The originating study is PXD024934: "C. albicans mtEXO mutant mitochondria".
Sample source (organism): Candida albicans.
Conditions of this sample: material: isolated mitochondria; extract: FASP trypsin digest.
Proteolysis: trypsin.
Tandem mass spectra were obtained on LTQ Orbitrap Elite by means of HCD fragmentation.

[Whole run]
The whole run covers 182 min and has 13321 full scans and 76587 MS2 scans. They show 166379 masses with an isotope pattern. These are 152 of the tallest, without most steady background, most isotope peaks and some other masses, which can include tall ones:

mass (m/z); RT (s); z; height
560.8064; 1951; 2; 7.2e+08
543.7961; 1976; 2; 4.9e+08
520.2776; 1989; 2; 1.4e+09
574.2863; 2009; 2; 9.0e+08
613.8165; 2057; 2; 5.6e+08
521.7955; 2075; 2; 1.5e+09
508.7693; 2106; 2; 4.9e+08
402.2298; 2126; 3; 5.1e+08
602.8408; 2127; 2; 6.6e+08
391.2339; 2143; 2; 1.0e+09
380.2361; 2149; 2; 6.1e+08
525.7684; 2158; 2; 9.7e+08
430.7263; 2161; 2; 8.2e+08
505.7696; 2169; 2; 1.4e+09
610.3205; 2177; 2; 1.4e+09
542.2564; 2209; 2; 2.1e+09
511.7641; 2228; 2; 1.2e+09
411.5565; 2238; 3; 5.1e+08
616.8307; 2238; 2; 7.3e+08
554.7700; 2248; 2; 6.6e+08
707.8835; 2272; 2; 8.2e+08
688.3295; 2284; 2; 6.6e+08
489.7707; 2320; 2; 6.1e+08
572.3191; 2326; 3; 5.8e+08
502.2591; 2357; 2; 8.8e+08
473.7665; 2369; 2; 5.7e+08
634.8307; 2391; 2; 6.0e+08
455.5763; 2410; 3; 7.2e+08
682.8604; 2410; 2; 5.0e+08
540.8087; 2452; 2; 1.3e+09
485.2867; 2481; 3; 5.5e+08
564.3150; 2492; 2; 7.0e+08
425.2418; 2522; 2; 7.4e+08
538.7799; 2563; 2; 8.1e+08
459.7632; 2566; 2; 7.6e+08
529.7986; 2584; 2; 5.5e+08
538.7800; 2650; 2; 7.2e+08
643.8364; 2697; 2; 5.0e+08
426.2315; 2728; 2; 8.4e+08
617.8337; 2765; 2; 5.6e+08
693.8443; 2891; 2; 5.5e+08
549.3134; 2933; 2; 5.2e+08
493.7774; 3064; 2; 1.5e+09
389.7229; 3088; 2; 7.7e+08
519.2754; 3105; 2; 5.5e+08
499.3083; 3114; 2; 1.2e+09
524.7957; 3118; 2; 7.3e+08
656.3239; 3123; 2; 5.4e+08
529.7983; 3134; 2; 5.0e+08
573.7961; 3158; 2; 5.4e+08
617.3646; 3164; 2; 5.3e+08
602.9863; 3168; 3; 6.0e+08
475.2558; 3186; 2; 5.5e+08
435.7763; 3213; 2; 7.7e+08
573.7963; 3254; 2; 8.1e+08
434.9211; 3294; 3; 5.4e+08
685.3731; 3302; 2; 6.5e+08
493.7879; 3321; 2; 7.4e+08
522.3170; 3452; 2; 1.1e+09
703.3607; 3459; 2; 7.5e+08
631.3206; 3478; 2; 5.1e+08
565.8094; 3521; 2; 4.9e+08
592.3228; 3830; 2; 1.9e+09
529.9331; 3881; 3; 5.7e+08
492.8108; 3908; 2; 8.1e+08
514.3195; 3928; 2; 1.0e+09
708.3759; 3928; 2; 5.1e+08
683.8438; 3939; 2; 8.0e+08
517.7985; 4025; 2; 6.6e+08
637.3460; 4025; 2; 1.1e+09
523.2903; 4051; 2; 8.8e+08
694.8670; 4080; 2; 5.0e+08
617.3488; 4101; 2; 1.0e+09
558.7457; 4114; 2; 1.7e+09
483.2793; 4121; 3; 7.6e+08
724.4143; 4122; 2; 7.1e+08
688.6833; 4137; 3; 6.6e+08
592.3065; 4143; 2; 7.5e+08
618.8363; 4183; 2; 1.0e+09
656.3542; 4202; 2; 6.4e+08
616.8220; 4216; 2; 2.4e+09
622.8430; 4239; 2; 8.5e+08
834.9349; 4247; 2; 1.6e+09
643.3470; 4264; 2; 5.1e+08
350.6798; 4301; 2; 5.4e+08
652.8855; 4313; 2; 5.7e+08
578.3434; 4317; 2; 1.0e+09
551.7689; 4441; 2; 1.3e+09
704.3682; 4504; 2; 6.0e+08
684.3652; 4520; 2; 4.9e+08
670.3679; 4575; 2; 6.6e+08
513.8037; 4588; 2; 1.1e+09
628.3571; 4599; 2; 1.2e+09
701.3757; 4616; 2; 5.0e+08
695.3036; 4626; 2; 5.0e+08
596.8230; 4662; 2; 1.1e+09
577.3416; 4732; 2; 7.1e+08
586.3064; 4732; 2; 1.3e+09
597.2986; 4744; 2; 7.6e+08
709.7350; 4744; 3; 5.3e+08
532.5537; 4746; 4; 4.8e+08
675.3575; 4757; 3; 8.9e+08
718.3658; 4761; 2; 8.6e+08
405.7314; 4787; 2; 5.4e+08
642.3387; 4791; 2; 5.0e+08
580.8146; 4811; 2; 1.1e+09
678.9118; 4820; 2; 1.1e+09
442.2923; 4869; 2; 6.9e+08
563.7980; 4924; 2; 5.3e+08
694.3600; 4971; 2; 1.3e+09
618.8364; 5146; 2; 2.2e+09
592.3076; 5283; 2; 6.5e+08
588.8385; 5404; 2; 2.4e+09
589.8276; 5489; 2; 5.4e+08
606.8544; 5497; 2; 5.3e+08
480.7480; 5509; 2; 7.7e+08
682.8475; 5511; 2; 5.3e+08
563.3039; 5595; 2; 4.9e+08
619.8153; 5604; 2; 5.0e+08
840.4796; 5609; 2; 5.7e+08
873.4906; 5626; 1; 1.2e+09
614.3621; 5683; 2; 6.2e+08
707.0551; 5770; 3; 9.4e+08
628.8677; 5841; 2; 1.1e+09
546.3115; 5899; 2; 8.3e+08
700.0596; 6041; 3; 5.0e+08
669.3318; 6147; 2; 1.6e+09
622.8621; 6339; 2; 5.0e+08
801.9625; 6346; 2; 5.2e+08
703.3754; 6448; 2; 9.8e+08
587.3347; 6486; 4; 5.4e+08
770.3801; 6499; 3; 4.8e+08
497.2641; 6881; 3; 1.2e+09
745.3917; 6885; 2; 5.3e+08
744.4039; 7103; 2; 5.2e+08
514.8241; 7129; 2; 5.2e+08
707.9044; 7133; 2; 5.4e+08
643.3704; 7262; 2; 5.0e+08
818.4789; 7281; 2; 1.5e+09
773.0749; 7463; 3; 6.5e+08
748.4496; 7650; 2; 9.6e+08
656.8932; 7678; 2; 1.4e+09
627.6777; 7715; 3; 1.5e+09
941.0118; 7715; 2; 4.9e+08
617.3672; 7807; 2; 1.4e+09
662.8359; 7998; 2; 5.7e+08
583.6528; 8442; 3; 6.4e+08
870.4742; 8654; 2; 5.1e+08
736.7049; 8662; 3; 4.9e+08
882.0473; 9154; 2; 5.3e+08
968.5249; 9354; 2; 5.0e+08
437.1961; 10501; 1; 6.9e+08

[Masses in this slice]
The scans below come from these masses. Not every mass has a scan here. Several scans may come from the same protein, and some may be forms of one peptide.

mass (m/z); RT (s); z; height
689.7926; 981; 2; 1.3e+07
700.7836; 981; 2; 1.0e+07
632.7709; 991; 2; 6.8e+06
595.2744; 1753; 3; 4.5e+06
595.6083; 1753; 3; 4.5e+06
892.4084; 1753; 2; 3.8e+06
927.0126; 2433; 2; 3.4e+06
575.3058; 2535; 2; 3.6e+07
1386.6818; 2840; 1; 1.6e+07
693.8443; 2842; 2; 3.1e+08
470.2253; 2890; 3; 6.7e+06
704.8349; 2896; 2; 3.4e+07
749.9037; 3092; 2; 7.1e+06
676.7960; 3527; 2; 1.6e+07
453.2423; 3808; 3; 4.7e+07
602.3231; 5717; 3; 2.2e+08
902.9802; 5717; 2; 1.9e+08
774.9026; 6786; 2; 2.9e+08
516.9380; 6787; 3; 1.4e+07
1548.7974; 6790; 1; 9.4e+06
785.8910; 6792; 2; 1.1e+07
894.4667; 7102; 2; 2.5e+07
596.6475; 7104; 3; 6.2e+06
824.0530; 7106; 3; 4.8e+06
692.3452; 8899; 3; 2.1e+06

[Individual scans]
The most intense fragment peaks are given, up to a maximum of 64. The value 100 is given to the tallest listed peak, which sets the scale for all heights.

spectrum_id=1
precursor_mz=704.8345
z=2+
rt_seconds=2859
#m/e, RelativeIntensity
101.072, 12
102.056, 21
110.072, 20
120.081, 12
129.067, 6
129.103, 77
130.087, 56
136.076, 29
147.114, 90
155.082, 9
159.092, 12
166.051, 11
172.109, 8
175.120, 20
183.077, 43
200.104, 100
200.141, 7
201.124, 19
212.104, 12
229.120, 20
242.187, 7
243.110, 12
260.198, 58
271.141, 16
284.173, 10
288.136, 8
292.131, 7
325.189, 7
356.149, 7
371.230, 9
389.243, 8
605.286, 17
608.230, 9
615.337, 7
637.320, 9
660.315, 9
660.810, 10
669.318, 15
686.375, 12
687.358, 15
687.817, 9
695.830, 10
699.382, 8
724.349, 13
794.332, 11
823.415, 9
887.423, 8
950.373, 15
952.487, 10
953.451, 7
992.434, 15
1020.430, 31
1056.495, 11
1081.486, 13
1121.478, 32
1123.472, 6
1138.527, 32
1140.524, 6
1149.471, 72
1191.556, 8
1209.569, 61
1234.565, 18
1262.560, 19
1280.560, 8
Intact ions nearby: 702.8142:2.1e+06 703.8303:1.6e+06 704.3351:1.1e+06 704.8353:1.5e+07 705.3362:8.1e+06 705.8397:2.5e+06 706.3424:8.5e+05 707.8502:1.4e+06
Best hit: AQAGEEVSPEELK + a sodium ion in place of a proton (+21.982 Da) (site open), highly likely, 90%
Marked peaks:
  101.072 imm. Q
  102.056 imm. E
  129.067 internal-AG
  129.103 y1-H2O
  130.087 y1-NH3
  147.114 y1
  172.109 a2
  183.077 b2-NH3
  200.104 b2
  201.124 internal-EV-CO
  229.120 internal-EV
  242.187 y2-H2O
  260.198 y2
  271.141 b3
  356.149 internal-PEE
  371.230 y3-H2O
  389.243 y3
  605.286 y11(2+)
  608.230 b6
  615.337 y5
  660.315 y12-H2O(2+)
  660.810 y12-NH3(2+)
  669.318 y12(2+)
  695.830 p-H2O(2+)
  794.332 b8
  992.434 a10
  1020.430 b10
  1121.478 a11
  1138.527 y10
  1149.471 b11
  1191.556 y11-H2O
  1209.569 y11
  1234.565 a12
  1262.560 b12

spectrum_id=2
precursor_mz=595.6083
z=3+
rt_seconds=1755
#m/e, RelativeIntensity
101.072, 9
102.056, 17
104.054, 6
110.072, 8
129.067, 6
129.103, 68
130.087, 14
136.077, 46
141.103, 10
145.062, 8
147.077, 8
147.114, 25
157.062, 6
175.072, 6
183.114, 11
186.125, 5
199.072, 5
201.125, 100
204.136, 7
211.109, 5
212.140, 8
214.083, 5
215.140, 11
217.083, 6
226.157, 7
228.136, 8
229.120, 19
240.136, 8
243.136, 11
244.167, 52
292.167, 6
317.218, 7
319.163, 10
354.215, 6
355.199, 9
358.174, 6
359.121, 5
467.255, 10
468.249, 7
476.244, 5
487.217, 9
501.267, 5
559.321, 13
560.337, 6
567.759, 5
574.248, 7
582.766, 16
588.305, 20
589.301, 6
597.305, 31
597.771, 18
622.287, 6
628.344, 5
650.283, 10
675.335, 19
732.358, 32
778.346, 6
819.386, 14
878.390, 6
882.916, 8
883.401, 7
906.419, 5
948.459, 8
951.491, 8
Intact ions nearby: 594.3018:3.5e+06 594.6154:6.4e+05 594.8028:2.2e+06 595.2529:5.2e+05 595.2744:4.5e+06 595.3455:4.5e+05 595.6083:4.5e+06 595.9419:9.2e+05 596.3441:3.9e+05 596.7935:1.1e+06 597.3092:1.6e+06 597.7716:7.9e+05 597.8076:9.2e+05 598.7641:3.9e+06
Best hit: DLYKDGGESSGSSEQPK at M+1, almost certain, 99%
Marked peaks:
  101.072 imm. Q
  102.056 imm. E
  129.103 y1-H2O
  130.087 y1-NH3
  136.077 imm. Y
  145.062 internal-SG
  147.077 internal-SS-CO
  147.114 y1
  157.062 internal-SS-H2O
  175.072 internal-SS
  199.072 internal-ES-H2O
  201.125 a2
  211.109 b2-H2O
  217.083 internal-ES
  226.157 y2-H2O
  229.120 b2
  244.167 y2
  292.167 internal-YK
  354.215 y3-H2O
  355.199 y3-NH3
  358.174 y7-NH3(2+)
  359.121 internal-DGGE
  501.267 y4
  588.305 y5
  675.335 y6
  732.358 y7
  778.346 y15(2+)
  819.386 y8
  878.390 b8
  906.419 y9

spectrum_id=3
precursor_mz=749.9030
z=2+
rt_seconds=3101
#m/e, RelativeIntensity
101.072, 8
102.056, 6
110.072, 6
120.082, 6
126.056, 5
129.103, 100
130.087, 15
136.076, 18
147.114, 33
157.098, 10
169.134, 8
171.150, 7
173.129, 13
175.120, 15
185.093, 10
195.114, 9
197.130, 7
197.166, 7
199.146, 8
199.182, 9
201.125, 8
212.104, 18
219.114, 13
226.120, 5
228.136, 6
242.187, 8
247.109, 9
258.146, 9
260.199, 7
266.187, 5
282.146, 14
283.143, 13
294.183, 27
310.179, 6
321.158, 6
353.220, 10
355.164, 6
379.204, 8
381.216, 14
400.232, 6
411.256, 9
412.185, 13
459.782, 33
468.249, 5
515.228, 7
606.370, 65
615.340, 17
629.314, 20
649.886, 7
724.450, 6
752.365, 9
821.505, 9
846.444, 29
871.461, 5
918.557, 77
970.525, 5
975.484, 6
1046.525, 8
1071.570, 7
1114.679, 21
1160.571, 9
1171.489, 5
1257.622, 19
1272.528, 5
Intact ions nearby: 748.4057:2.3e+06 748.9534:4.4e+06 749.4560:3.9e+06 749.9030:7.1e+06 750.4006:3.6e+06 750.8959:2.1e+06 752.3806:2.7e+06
Best hit: KIPNAEPQEITMK, almost certain, 99%
Marked peaks:
  101.072 imm. Q
  102.056 imm. E
  129.103 y1-H2O
  130.087 y1-NH3
  147.114 y1
  242.187 b2
  379.204 y3
  629.314 y11(2+)
  846.444 y7
  975.484 y8
  1046.525 y9
  1160.571 y10
  1257.622 y11

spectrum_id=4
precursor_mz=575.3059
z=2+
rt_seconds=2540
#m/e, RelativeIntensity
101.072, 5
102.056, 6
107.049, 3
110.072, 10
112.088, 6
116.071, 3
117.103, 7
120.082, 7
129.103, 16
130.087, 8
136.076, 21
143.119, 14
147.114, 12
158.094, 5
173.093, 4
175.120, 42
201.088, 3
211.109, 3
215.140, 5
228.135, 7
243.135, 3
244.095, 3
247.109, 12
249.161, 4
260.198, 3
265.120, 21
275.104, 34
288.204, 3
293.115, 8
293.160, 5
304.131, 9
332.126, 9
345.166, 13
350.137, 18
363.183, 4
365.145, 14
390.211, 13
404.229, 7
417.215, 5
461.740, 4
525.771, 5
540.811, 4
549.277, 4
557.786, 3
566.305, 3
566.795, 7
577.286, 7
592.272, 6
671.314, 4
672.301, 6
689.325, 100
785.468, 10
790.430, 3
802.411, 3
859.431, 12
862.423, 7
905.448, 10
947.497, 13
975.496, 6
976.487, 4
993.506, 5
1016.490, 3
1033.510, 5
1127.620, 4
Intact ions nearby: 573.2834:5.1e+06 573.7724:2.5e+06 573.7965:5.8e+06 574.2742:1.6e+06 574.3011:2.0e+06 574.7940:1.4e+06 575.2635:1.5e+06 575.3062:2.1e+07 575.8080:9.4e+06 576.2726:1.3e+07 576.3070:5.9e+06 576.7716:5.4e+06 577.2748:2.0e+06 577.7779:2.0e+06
Best hit: VQDQIQQLR, carrying a sodium ion in place of a proton (+21.982 Da) at an undetermined site, highly likely, 90%
Marked peaks:
  101.072 imm. Q
  112.088 imm. R-NH3
  158.094 y1-NH3
  175.120 y1
  211.109 b2-NH3
  228.135 b2
  288.204 y2
  365.145 b3
  461.740 y7(2+)
  525.771 y8(2+)
  566.305 p-H2O(2+)
  566.795 p-NH3(2+)
  785.468 y6
  905.448 y7-NH3
  947.497 a8
  975.496 b8
  1033.510 y8-NH3

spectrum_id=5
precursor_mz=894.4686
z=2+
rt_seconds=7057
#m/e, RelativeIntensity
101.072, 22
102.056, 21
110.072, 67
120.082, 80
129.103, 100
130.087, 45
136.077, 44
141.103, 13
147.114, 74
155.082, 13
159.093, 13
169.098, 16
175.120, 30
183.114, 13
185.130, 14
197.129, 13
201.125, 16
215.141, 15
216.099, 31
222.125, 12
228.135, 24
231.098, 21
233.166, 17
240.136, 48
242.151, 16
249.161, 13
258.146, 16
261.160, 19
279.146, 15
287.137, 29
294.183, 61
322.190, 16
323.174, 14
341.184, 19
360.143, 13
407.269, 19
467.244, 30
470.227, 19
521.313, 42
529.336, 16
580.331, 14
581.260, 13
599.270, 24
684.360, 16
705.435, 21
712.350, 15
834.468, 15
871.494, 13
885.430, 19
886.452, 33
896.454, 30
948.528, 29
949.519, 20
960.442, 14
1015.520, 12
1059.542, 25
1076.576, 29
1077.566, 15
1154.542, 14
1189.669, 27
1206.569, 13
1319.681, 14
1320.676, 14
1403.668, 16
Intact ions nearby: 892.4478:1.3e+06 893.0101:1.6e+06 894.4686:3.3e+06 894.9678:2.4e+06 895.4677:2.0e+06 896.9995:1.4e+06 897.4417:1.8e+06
Best hit: (pyro)-QKTEELQNEAINLFK, almost certain, 99%
Marked peaks:
  101.072 imm. Q
  102.056 imm. E
  120.082 imm. F
  129.103 y1-H2O
  130.087 y1-NH3
  147.114 y1
  185.130 internal-AI
  222.125 b2-H2O
  228.135 internal-IN
  231.098 internal-TE
  233.166 internal-LF-CO
  240.136 b2
  242.151 internal-LQ
  261.160 internal-LF
  294.183 y2
  323.174 b3-H2O
  341.184 b3
  360.143 internal-TEE
  407.269 y3
  470.227 b4
  521.313 y4
  581.260 b5-H2O
  599.270 b5
  684.360 a6
  705.435 y6
  712.350 b6
  834.468 y7
  948.528 y8
  1059.542 y9-NH3
  1076.576 y9
  1154.542 b10
  1189.669 y10

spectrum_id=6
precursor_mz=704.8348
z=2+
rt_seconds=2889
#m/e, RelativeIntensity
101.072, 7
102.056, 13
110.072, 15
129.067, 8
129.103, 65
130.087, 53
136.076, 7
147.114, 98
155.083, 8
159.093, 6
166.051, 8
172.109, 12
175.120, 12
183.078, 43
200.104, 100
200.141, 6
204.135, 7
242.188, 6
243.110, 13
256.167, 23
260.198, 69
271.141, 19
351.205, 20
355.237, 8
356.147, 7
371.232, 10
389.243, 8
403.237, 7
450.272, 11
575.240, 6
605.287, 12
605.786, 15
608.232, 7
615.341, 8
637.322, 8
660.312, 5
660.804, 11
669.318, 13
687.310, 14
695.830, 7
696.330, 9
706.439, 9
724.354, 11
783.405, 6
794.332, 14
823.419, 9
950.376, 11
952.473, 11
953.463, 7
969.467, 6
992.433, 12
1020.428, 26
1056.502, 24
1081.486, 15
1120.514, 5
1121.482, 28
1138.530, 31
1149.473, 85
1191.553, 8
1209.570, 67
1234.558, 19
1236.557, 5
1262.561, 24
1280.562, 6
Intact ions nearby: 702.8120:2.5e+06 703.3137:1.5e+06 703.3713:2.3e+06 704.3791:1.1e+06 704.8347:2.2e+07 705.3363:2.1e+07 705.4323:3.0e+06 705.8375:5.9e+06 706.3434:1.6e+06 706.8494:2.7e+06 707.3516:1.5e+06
Same precursor as scan 1. A modification may sit on another residue here, which would move the fragments between the two sites. Recurring here: scan 1's y1, y2, y3, y5, y10, y11, y11(2+) and y12(2+).
Best hit: AQAGEEVSPEELK with a sodium ion in place of a proton (+21.982 Da) (unlocalised), highly likely, 90%
Marked peaks:
  101.072 imm. Q
  102.056 imm. E
  129.067 internal-AG
  129.103 y1-H2O
  130.087 y1-NH3
  147.114 y1
  172.109 a2
  183.078 b2-NH3
  200.104 b2
  242.188 y2-H2O
  260.198 y2
  271.141 b3
  356.147 internal-PEE
  371.232 y3-H2O
  389.243 y3
  605.287 y11(2+)
  605.786 y11(2+) M+1
  608.232 b6
  615.341 y5
  660.312 y12-H2O(2+)
  660.804 y12-NH3(2+)
  669.318 y12(2+)
  695.830 p-H2O(2+)
  696.330 p-NH3(2+)
  794.332 b8
  952.473 y8
  992.433 a10
  1020.428 b10
  1120.514 y10-H2O
  1121.482 a11
  1138.530 y10
  1149.473 b11
  1191.553 y11-H2O
  1209.570 y11
  1234.558 a12
  1262.561 b12

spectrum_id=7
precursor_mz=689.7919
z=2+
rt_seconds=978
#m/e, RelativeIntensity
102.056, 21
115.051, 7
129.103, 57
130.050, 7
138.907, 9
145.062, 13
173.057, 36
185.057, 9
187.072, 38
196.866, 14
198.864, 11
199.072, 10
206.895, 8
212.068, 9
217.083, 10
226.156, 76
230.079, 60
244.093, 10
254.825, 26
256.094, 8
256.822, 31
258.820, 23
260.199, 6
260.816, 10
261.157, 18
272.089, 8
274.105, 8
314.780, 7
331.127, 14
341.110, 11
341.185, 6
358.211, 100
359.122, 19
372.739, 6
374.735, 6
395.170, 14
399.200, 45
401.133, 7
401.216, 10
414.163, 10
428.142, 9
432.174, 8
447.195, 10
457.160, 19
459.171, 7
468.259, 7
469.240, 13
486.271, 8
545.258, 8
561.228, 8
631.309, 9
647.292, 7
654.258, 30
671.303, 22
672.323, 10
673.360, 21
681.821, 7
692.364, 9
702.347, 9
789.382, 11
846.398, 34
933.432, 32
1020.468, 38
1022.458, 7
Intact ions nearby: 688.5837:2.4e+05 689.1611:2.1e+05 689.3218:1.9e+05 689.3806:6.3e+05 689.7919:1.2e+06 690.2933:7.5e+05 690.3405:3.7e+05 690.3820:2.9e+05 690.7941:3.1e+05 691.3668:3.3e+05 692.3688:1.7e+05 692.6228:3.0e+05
Best hit: DGGESSGSSEQPKN, almost certain, 99%
Marked peaks:
  102.056 imm. E
  115.051 y1-H2O
  145.062 a2
  173.057 b2
  212.068 b3-H2O
  230.079 b3
  244.093 internal-GGE
  256.094 internal-GES-H2O
  261.157 y2
  274.105 internal-GES
  331.127 a4
  341.110 b4-H2O
  341.185 y3-NH3
  358.211 y3
  359.122 b4
  428.142 b5-H2O
  432.174 internal-SSEQ
  468.259 y4-H2O
  469.240 y4-NH3
  486.271 y4
  702.347 y6
  789.382 y7
  846.398 y8
  933.432 y9
  1020.468 y10

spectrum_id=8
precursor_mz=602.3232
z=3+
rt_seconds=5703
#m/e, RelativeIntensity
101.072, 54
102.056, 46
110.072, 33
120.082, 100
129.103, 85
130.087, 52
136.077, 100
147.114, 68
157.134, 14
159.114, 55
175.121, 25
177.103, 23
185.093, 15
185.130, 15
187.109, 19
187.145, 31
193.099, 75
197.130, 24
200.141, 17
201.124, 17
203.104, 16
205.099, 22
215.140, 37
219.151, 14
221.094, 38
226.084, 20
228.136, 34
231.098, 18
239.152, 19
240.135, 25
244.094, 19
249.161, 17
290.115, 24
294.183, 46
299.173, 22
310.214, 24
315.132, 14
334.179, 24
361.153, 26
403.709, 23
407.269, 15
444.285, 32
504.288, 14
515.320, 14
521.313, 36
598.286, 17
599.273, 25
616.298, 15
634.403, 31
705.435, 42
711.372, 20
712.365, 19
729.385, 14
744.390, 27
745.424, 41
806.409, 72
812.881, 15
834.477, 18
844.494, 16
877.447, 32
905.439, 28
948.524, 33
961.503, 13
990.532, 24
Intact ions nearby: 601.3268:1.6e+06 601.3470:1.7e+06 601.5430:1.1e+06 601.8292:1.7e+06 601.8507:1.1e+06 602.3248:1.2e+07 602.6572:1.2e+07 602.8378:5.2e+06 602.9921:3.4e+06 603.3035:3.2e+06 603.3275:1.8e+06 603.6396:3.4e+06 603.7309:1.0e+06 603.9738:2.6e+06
Compared with scan 5, this peptide measures about 17.03 Da heavier. The peaks in common include scan 5's y1, y2, y3, y4, y6, y7 and y8. Shifted by that mass: that scan's b5 to 616.298, b6 to 729.385.
Best hit: QKTEELQNEAINLFK, almost certain, 99%
Marked peaks:
  101.072 a1
  102.056 imm. E
  120.082 imm. F
  129.103 y1-H2O
  130.087 y1-NH3
  147.114 y1
  239.152 b2-H2O
  240.135 b2-NH3
  294.183 y2
  299.173 internal-AIN
  315.132 internal-NEA
  407.269 y3
  504.288 y4-NH3
  521.313 y4
  598.286 b5-H2O
  599.273 b5-NH3
  616.298 b5
  634.403 y5
  705.435 y6
  711.372 b6-H2O
  712.365 b6-NH3
  729.385 b6
  834.477 y7
  948.524 y8

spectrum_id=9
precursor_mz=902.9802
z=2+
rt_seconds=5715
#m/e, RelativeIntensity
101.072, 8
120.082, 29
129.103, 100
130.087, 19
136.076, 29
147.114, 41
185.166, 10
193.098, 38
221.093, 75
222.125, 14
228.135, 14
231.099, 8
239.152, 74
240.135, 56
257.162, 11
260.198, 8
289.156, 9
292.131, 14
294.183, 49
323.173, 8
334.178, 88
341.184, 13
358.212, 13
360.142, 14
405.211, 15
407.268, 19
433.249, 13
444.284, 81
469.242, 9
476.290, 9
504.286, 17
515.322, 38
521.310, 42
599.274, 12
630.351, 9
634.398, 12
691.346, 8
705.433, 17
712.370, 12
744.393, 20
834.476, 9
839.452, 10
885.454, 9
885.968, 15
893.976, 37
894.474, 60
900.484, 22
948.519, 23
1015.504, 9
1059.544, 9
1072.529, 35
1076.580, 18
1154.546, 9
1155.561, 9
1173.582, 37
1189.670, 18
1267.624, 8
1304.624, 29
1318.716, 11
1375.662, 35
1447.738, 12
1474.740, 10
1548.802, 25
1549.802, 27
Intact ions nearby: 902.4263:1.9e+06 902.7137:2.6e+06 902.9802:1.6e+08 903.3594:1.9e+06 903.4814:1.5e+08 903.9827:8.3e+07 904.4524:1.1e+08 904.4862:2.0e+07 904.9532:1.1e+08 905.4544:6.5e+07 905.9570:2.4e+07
Same neutral mass as scan 8, at another charge and at about the same time. The peaks in common include scan 8's y1, y2, y3, y4, y5, y6, y7 and y8.
Best hit: QKTEELQNEAINLFK, almost certain, 99%
Marked peaks:
  101.072 a1
  120.082 imm. F
  129.103 y1-H2O
  130.087 y1-NH3
  147.114 y1
  228.135 internal-IN
  231.099 internal-TE
  239.152 b2-H2O
  240.135 b2-NH3
  257.162 b2
  294.183 y2
  341.184 b3-NH3
  358.212 b3
  360.142 internal-TEE
  407.268 y3
  469.242 b4-H2O
  504.286 y4-NH3
  521.310 y4
  599.274 b5-NH3
  634.398 y5
  691.346 b12-NH3(2+)
  705.433 y6
  834.476 y7
  893.976 p-H2O(2+)
  894.474 p-NH3(2+)
  948.519 y8
  1059.544 y9-NH3
  1076.580 y9
  1154.546 b10-NH3
  1189.670 y10
  1267.624 b11-NH3
  1318.716 y11
  1447.738 y12
  1548.802 y13
  1549.802 y13 M+1

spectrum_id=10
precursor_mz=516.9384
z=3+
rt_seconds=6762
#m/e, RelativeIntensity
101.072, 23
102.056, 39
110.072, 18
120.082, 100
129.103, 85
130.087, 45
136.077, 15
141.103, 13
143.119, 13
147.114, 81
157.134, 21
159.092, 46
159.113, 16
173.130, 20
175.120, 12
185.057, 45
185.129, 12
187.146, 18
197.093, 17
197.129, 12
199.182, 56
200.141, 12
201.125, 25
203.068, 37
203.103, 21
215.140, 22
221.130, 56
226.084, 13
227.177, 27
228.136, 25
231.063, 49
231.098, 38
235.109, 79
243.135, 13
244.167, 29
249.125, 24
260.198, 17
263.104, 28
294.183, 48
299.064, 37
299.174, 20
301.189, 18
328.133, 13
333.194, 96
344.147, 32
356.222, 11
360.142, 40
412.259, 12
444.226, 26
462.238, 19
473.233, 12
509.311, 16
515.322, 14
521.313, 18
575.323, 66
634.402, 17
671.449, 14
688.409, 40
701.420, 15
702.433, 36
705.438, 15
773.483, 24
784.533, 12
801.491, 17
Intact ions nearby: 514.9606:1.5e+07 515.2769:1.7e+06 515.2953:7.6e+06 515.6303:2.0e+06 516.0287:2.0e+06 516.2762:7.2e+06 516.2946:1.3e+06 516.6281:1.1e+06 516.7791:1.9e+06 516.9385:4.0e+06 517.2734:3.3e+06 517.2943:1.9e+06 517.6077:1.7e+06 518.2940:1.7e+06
Against scan 9, this peptide measures about 256.15 Da lighter. The peaks in common include that scan's y1, y2, y4, y5 and y6.
Best hit: TEELQNEAINLFK, almost certain, 99%
Marked peaks:
  101.072 imm. Q
  102.056 imm. E
  120.082 imm. F
  129.103 y1-H2O
  130.087 y1-NH3
  147.114 y1
  203.103 a2
  231.098 b2
  294.183 y2
  299.174 internal-AIN
  360.142 b3
  412.259 internal-AINL
  473.233 b4
  521.313 y4
  634.402 y5
  688.409 y6-NH3
  705.438 y6

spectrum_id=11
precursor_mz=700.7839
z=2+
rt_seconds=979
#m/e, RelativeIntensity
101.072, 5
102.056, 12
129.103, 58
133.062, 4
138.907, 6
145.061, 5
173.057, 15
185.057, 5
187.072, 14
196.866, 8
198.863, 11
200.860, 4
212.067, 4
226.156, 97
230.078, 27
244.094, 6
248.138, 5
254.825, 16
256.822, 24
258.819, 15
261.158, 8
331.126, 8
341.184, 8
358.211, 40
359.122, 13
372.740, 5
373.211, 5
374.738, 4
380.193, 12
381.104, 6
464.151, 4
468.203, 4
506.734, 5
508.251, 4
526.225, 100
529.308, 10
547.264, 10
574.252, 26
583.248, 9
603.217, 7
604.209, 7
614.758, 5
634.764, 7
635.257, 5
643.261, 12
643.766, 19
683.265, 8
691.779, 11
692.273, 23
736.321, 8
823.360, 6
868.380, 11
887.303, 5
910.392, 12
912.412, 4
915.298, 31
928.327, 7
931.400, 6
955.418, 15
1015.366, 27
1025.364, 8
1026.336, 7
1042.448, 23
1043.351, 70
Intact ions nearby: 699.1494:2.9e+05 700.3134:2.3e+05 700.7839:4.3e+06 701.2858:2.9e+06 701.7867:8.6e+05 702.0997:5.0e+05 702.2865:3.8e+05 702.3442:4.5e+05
Compared with scan 7, this peptide measures about 21.98 Da heavier. The peaks in common include that scan's b2, b3, b4, y2 and y3. Moved by the same mass: scan 7's y8 to 868.380, y9 to 955.418, y10 to 1042.448.
Best hit: DGGESSGSSEQPKN and a sodium ion in place of a proton (+21.982 Da), position not fixed by the fragments, highly likely, 90%
Marked peaks:
  101.072 imm. Q
  102.056 imm. E
  133.062 y1
  145.061 a2
  173.057 b2
  212.067 b3-H2O
  230.078 b3
  244.094 internal-GGE
  261.158 y2
  331.126 a4
  341.184 y3-NH3
  358.211 y3
  359.122 b4
  614.758 y12(2+)
  634.764 b13(2+)
  691.779 p-H2O(2+)
  692.273 p-NH3(2+)
  868.380 y8
  887.303 a10
  915.298 b10
  955.418 y9
  1015.366 a11
  1026.336 b11-NH3
  1042.448 y10
  1043.351 b11

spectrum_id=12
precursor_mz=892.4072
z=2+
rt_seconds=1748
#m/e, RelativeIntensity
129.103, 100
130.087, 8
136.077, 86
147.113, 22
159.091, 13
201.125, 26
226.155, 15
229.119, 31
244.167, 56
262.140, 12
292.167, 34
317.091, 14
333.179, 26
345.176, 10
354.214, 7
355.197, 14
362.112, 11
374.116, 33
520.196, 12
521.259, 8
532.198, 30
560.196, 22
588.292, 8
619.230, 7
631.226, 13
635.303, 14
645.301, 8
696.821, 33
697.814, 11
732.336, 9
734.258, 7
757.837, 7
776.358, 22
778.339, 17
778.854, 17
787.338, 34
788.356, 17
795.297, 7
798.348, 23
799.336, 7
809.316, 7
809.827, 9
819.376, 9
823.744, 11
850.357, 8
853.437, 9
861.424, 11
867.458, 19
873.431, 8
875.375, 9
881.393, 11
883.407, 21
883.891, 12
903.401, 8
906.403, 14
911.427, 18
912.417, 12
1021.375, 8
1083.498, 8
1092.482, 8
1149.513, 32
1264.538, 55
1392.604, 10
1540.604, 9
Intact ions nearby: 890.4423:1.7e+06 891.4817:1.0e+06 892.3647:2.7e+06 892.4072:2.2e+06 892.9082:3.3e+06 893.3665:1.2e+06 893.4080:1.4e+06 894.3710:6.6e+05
Best hit: DLYKDGGESSGSSEQPK, almost certain, 99%
Marked peaks:
  129.103 y1-H2O
  130.087 y1-NH3
  136.077 imm. Y
  147.113 y1
  201.125 a2
  226.155 y2-H2O
  229.119 b2
  244.167 y2
  292.167 internal-YK
  354.214 y3-H2O
  355.197 y3-NH3
  588.292 y5
  635.303 b5
  696.821 y14(2+)
  778.339 y15(2+)
  819.376 y8
  883.407 p-H2O(2+)
  883.891 p-NH3(2+)
  906.403 y9
  1092.482 y11
  1149.513 y12
  1264.538 y13
  1392.604 y14

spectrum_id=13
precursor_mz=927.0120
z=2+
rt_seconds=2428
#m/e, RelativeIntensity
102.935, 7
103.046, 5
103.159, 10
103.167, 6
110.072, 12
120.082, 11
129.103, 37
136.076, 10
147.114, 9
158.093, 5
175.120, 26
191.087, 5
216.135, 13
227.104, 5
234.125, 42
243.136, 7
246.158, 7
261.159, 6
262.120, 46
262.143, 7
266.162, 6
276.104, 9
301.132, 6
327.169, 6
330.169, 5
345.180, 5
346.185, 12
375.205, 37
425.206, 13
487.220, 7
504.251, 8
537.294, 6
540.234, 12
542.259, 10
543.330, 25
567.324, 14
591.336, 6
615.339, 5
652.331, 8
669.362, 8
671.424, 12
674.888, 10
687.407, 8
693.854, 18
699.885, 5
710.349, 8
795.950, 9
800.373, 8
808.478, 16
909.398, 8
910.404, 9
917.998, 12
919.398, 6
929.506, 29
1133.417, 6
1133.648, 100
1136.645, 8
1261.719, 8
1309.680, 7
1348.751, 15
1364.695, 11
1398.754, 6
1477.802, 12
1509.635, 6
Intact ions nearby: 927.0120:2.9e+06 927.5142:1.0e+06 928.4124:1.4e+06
Best hit: no confident match

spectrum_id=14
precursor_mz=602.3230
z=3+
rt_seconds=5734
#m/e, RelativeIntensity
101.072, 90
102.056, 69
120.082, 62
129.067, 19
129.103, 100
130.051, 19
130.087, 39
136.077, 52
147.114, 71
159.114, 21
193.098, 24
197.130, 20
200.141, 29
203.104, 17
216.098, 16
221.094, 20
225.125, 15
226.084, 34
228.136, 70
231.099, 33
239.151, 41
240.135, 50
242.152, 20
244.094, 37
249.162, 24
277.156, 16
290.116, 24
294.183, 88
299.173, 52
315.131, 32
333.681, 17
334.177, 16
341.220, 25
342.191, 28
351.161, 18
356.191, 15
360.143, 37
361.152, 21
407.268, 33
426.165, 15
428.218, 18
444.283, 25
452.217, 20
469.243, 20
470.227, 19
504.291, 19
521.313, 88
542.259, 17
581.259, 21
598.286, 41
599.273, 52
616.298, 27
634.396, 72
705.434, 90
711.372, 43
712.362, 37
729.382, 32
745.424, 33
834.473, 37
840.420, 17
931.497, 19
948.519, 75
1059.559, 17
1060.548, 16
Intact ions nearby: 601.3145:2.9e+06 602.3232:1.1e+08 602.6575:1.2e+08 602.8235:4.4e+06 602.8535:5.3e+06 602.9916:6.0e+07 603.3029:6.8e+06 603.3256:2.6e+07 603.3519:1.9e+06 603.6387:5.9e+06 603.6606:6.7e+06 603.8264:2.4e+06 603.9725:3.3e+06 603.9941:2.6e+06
Same precursor as scan 8. Recurring here: scan 8's y1, y2, y3, y4, y5, y6, y7 and y8.
Best hit: QKTEELQNEAINLFK, almost certain, 99%
Marked peaks:
  101.072 a1
  102.056 imm. E
  120.082 imm. F
  129.103 y1-H2O
  130.087 y1-NH3
  147.114 y1
  200.141 internal-IN-CO
  203.104 internal-TE-CO
  216.098 internal-NE-CO
  226.084 internal-NE-H2O
  228.136 internal-IN
  231.099 internal-TE
  239.151 b2-H2O
  240.135 b2-NH3
  242.152 internal-LQ
  244.094 internal-NE
  277.156 y2-NH3
  294.183 y2
  299.173 internal-AIN
  315.131 internal-NEA
  341.220 internal-INL
  356.191 b6-H2O(2+)
  360.143 internal-TEE
  407.268 y3
  428.218 internal-NEAI
  469.243 b4-H2O
  470.227 b4-NH3
  521.313 y4
  542.259 b9-NH3(2+)
  598.286 b5-H2O
  599.273 b5-NH3
  616.298 b5
  634.396 y5
  705.434 y6
  711.372 b6-H2O
  712.362 b6-NH3
  729.382 b6
  834.473 y7
  840.420 b7-NH3
  931.497 y8-NH3
  948.519 y8
  1059.559 y9-NH3

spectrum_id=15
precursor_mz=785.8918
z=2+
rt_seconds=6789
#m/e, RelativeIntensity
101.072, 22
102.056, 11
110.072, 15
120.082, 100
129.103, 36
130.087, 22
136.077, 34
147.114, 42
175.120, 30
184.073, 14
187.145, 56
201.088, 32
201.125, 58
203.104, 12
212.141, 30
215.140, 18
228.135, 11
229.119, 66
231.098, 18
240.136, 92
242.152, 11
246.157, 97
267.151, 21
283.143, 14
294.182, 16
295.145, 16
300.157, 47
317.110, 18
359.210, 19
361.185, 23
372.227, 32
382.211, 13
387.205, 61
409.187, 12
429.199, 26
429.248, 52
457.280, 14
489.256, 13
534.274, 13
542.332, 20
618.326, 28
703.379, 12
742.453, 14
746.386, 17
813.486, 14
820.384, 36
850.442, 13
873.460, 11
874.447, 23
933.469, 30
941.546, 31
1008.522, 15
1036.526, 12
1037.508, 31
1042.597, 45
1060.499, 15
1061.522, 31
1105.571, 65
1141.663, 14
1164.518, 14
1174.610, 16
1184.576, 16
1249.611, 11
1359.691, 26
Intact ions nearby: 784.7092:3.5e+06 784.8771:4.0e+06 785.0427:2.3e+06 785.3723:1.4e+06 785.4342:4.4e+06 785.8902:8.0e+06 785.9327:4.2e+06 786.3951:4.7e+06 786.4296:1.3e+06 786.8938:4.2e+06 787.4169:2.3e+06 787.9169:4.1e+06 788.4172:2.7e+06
Best hit: TEELQNEAINLFK plus a sodium ion in place of a proton (+21.982 Da), site not determined, less likely, 25%; else something unlisted, more likely than not, 75%
Marked peaks:
  101.072 imm. Q
  102.056 imm. E
  120.082 imm. F
  129.103 y1-H2O
  130.087 y1-NH3
  147.114 y1
  203.104 a2
  231.098 b2
  294.182 y2
  1164.518 b10

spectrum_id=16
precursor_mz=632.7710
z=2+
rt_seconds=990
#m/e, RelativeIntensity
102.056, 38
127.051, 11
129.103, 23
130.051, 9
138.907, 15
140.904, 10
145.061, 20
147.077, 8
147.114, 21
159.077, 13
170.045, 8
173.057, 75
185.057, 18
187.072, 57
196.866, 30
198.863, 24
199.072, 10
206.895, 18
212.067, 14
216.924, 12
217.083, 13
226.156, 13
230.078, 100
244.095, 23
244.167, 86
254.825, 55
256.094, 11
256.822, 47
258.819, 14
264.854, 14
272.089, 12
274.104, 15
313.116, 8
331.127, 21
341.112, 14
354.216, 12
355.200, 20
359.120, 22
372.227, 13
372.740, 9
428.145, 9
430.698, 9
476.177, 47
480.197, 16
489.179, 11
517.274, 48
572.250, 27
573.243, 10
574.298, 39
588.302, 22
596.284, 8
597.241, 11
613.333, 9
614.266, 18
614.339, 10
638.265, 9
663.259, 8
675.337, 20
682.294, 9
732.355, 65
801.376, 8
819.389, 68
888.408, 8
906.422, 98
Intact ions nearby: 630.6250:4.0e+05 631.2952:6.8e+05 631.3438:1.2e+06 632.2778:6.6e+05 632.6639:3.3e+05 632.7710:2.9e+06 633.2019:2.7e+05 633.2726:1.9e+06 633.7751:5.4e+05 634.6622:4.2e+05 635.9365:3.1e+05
Against scan 7, this peptide measures about 114.04 Da lighter. The peaks in common include scan 7's b2, b3 and b4. Shifted by that mass: that scan's y2 to 147.114 (y1 here), y3 to 244.167 (y2 here), y4 to 372.227 (y3 here), y6 to 588.302 (y5 here), y7 to 675.337 (y6 here).
Best hit: DGGESSGSSEQPK, almost certain, 99%
Marked peaks:
  102.056 imm. E
  129.103 y1-H2O
  145.061 a2
  147.114 y1
  159.077 internal-GE-CO
  173.057 b2
  187.072 internal-GE
  199.072 internal-ES-H2O
  212.067 b3-H2O
  217.083 internal-ES
  226.156 y2-H2O
  230.078 b3
  244.095 internal-GGE
  244.167 y2
  256.094 internal-GES-H2O
  274.104 internal-GES
  331.127 a4
  341.112 b4-H2O
  354.216 y3-H2O
  355.200 y3-NH3
  359.120 b4
  372.227 y3
  428.145 b5-H2O
  588.302 y5
  675.337 y6
  732.355 y7
  801.376 y8-H2O
  819.389 y8
  888.408 y9-H2O
  906.422 y9

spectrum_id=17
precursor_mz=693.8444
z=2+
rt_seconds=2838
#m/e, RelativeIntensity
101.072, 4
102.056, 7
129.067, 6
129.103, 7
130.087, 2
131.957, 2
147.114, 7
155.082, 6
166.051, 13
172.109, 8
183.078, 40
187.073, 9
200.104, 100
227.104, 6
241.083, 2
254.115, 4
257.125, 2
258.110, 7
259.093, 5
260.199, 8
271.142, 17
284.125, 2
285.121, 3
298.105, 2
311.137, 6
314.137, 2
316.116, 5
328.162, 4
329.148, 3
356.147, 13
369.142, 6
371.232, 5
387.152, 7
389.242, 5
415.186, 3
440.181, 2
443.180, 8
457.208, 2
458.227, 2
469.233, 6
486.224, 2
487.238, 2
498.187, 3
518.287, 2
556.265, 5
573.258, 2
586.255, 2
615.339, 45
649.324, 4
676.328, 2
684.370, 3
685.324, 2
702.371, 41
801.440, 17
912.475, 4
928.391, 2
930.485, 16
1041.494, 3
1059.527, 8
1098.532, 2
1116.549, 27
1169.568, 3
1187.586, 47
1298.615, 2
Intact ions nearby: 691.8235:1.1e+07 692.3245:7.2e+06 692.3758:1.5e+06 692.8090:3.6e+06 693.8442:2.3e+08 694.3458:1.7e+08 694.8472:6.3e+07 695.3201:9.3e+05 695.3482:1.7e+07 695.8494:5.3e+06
Compared with scan 1, this peptide measures about 21.98 Da lighter. Recurring here: scan 1's b2, b3, y1, y2, y3 and y5. Moved by the same mass: that scan's b6 to 586.255, y10 to 1116.549, y11 to 1187.586.
Best hit: AQAGEEVSPEELK, almost certain, 99%
Marked peaks:
  101.072 imm. Q
  102.056 imm. E
  129.067 internal-AG
  129.103 y1-H2O
  130.087 y1-NH3
  147.114 y1
  172.109 a2
  183.078 b2-NH3
  187.073 internal-GE
  200.104 b2
  227.104 internal-PE
  241.083 internal-EE-H2O
  254.115 b3-NH3
  257.125 internal-QAG
  258.110 internal-AGE
  259.093 internal-EE
  260.199 y2
  271.142 b3
  298.105 internal-GEE-H2O
  311.137 b4-NH3
  314.137 internal-SPE
  316.116 internal-GEE
  328.162 b4
  356.147 internal-PEE
  371.232 y3-H2O
  387.152 internal-AGEE
  389.242 y3
  415.186 internal-GEEV
  440.181 b5-NH3
  443.180 internal-SPEE
  457.208 b5
  469.233 internal-PEEL
  518.287 y4
  586.255 b6
  615.339 y5
  649.324 y12-H2O(2+)
  685.324 b7
  702.371 y6
  801.440 y7
  912.475 y8-H2O
  930.485 y8
  1059.527 y9
  1098.532 y10-H2O
  1116.549 y10
  1169.568 y11-H2O
  1187.586 y11
  1298.615 y12-NH3

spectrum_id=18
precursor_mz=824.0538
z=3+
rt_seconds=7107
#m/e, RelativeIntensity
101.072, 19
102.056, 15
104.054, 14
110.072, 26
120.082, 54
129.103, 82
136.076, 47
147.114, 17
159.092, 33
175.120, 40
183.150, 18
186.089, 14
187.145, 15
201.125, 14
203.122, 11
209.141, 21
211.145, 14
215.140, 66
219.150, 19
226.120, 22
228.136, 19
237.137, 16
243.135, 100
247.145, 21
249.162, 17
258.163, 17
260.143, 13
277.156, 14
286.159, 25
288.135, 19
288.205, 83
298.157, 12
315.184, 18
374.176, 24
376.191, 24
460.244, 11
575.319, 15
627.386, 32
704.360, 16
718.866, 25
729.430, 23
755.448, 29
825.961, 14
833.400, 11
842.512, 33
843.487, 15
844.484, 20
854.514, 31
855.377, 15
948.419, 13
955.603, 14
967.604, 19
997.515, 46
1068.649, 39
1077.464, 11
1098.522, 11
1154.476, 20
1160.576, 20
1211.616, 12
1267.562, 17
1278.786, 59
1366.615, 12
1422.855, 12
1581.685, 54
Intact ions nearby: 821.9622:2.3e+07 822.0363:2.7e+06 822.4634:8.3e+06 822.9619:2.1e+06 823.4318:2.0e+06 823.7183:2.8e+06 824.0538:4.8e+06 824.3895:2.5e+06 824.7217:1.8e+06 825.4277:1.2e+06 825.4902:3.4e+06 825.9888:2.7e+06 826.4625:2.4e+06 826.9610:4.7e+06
Best hit: IEMVTWKPMFEEDEETADIR at M+1, almost certain, 99%
Marked peaks:
  102.056 imm. E
  104.054 imm. M
  120.082 imm. F
  159.092 imm. W
  175.120 y1
  215.140 a2
  243.135 b2
  288.205 y2
  374.176 b3
  575.319 y5
  704.360 y6
  833.400 y7
  855.377 y14(2+)
  948.419 y8
  1077.464 y9
  1581.685 y13

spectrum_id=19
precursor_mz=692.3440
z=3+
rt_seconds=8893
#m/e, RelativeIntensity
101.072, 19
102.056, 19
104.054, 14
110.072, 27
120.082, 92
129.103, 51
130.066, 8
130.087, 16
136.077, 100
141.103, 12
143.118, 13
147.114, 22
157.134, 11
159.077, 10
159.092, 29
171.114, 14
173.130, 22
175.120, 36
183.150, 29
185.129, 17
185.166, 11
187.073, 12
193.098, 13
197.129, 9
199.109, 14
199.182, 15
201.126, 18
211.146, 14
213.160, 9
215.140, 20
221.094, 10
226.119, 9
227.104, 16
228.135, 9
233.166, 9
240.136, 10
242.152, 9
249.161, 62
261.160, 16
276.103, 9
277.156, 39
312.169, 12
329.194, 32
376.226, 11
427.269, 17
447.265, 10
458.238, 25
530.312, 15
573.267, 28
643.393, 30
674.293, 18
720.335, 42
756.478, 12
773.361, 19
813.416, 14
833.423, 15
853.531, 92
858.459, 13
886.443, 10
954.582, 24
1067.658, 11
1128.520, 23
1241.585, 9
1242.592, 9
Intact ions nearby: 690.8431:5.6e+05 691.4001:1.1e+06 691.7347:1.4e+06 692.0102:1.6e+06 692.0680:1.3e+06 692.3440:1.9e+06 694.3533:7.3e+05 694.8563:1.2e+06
Best hit: GYIWGHDLGELLFDEPGR at M+1, highly likely, 90%
Marked peaks:
  102.056 imm. E
  110.072 imm. H
  120.082 imm. F
  136.077 imm. Y
  159.092 imm. W
  175.120 y1
  193.098 a2
  221.094 b2
  312.169 y3-NH3
  329.194 y3
  458.238 y4
  573.267 y5
  720.335 y6
  833.423 y7
  1128.520 b10

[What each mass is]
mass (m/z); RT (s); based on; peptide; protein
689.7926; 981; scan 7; DGGESSGSSEQPKN; SSC1
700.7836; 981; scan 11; DGGESSGSSEQPKN with a sodium ion in place of a proton (+21.982 Da) (unlocalised); SSC1
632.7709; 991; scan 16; DGGESSGSSEQPK; SSC1
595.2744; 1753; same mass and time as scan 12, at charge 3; DLYKDGGESSGSSEQPK; SSC1
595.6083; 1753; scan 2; DLYKDGGESSGSSEQPK at M+1; SSC1
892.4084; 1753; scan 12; DLYKDGGESSGSSEQPK; SSC1
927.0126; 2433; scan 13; unlabelled; -
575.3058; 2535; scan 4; VQDQIQQLR + a sodium ion in place of a proton (+21.982 Da) (site open); SSC1
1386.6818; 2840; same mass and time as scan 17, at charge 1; AQAGEEVSPEELK; SSC1
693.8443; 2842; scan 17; AQAGEEVSPEELK; SSC1
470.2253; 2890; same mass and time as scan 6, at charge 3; AQAGEEVSPEELK, carrying a sodium ion in place of a proton (+21.982 Da) at an undetermined site; SSC1
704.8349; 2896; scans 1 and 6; AQAGEEVSPEELK + a sodium ion in place of a proton (+21.982 Da) (site open); SSC1
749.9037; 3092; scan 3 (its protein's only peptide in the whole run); KIPNAEPQEITMK; EFM7 (rests on one peptide)
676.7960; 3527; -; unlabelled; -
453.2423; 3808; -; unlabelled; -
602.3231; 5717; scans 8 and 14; QKTEELQNEAINLFK; SSC1
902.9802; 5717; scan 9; QKTEELQNEAINLFK; SSC1
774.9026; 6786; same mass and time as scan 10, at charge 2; TEELQNEAINLFK; SSC1
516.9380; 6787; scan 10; TEELQNEAINLFK; SSC1
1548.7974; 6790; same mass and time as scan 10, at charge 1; TEELQNEAINLFK; SSC1
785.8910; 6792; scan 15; TEELQNEAINLFK, carrying a sodium ion in place of a proton (+21.982 Da) at an undetermined site (only a guess); SSC1, if the peptide is right
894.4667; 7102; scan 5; (pyro)-QKTEELQNEAINLFK; SSC1
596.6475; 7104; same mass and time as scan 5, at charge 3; (pyro)-QKTEELQNEAINLFK; SSC1
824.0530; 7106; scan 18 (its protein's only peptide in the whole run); IEMVTWKPMFEEDEETADIR at M+1; EFM7 (rests on one peptide)
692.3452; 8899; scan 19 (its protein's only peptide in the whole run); GYIWGHDLGELLFDEPGR at M+1; EFM7 (rests on one peptide)

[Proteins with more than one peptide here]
- Scans 1, 2, 4, 5, 6, 7, 8, 9, 10, 11, 12, 14, 16 and 17: 7 peptides of Heat shock protein SSC1, mitochondrial (SSC1, P83784). These scans cover residues 589-597 and 603-648 of its 648 residues. Scan 15 may belong here too.
- Scans 3, 18 and 19: 3 peptides of Protein N-terminal and lysine N-methyltransferase EFM7 (EFM7, Q5A013). These scans cover residues 34-46, 140-157 and 230-249 of its 262 residues.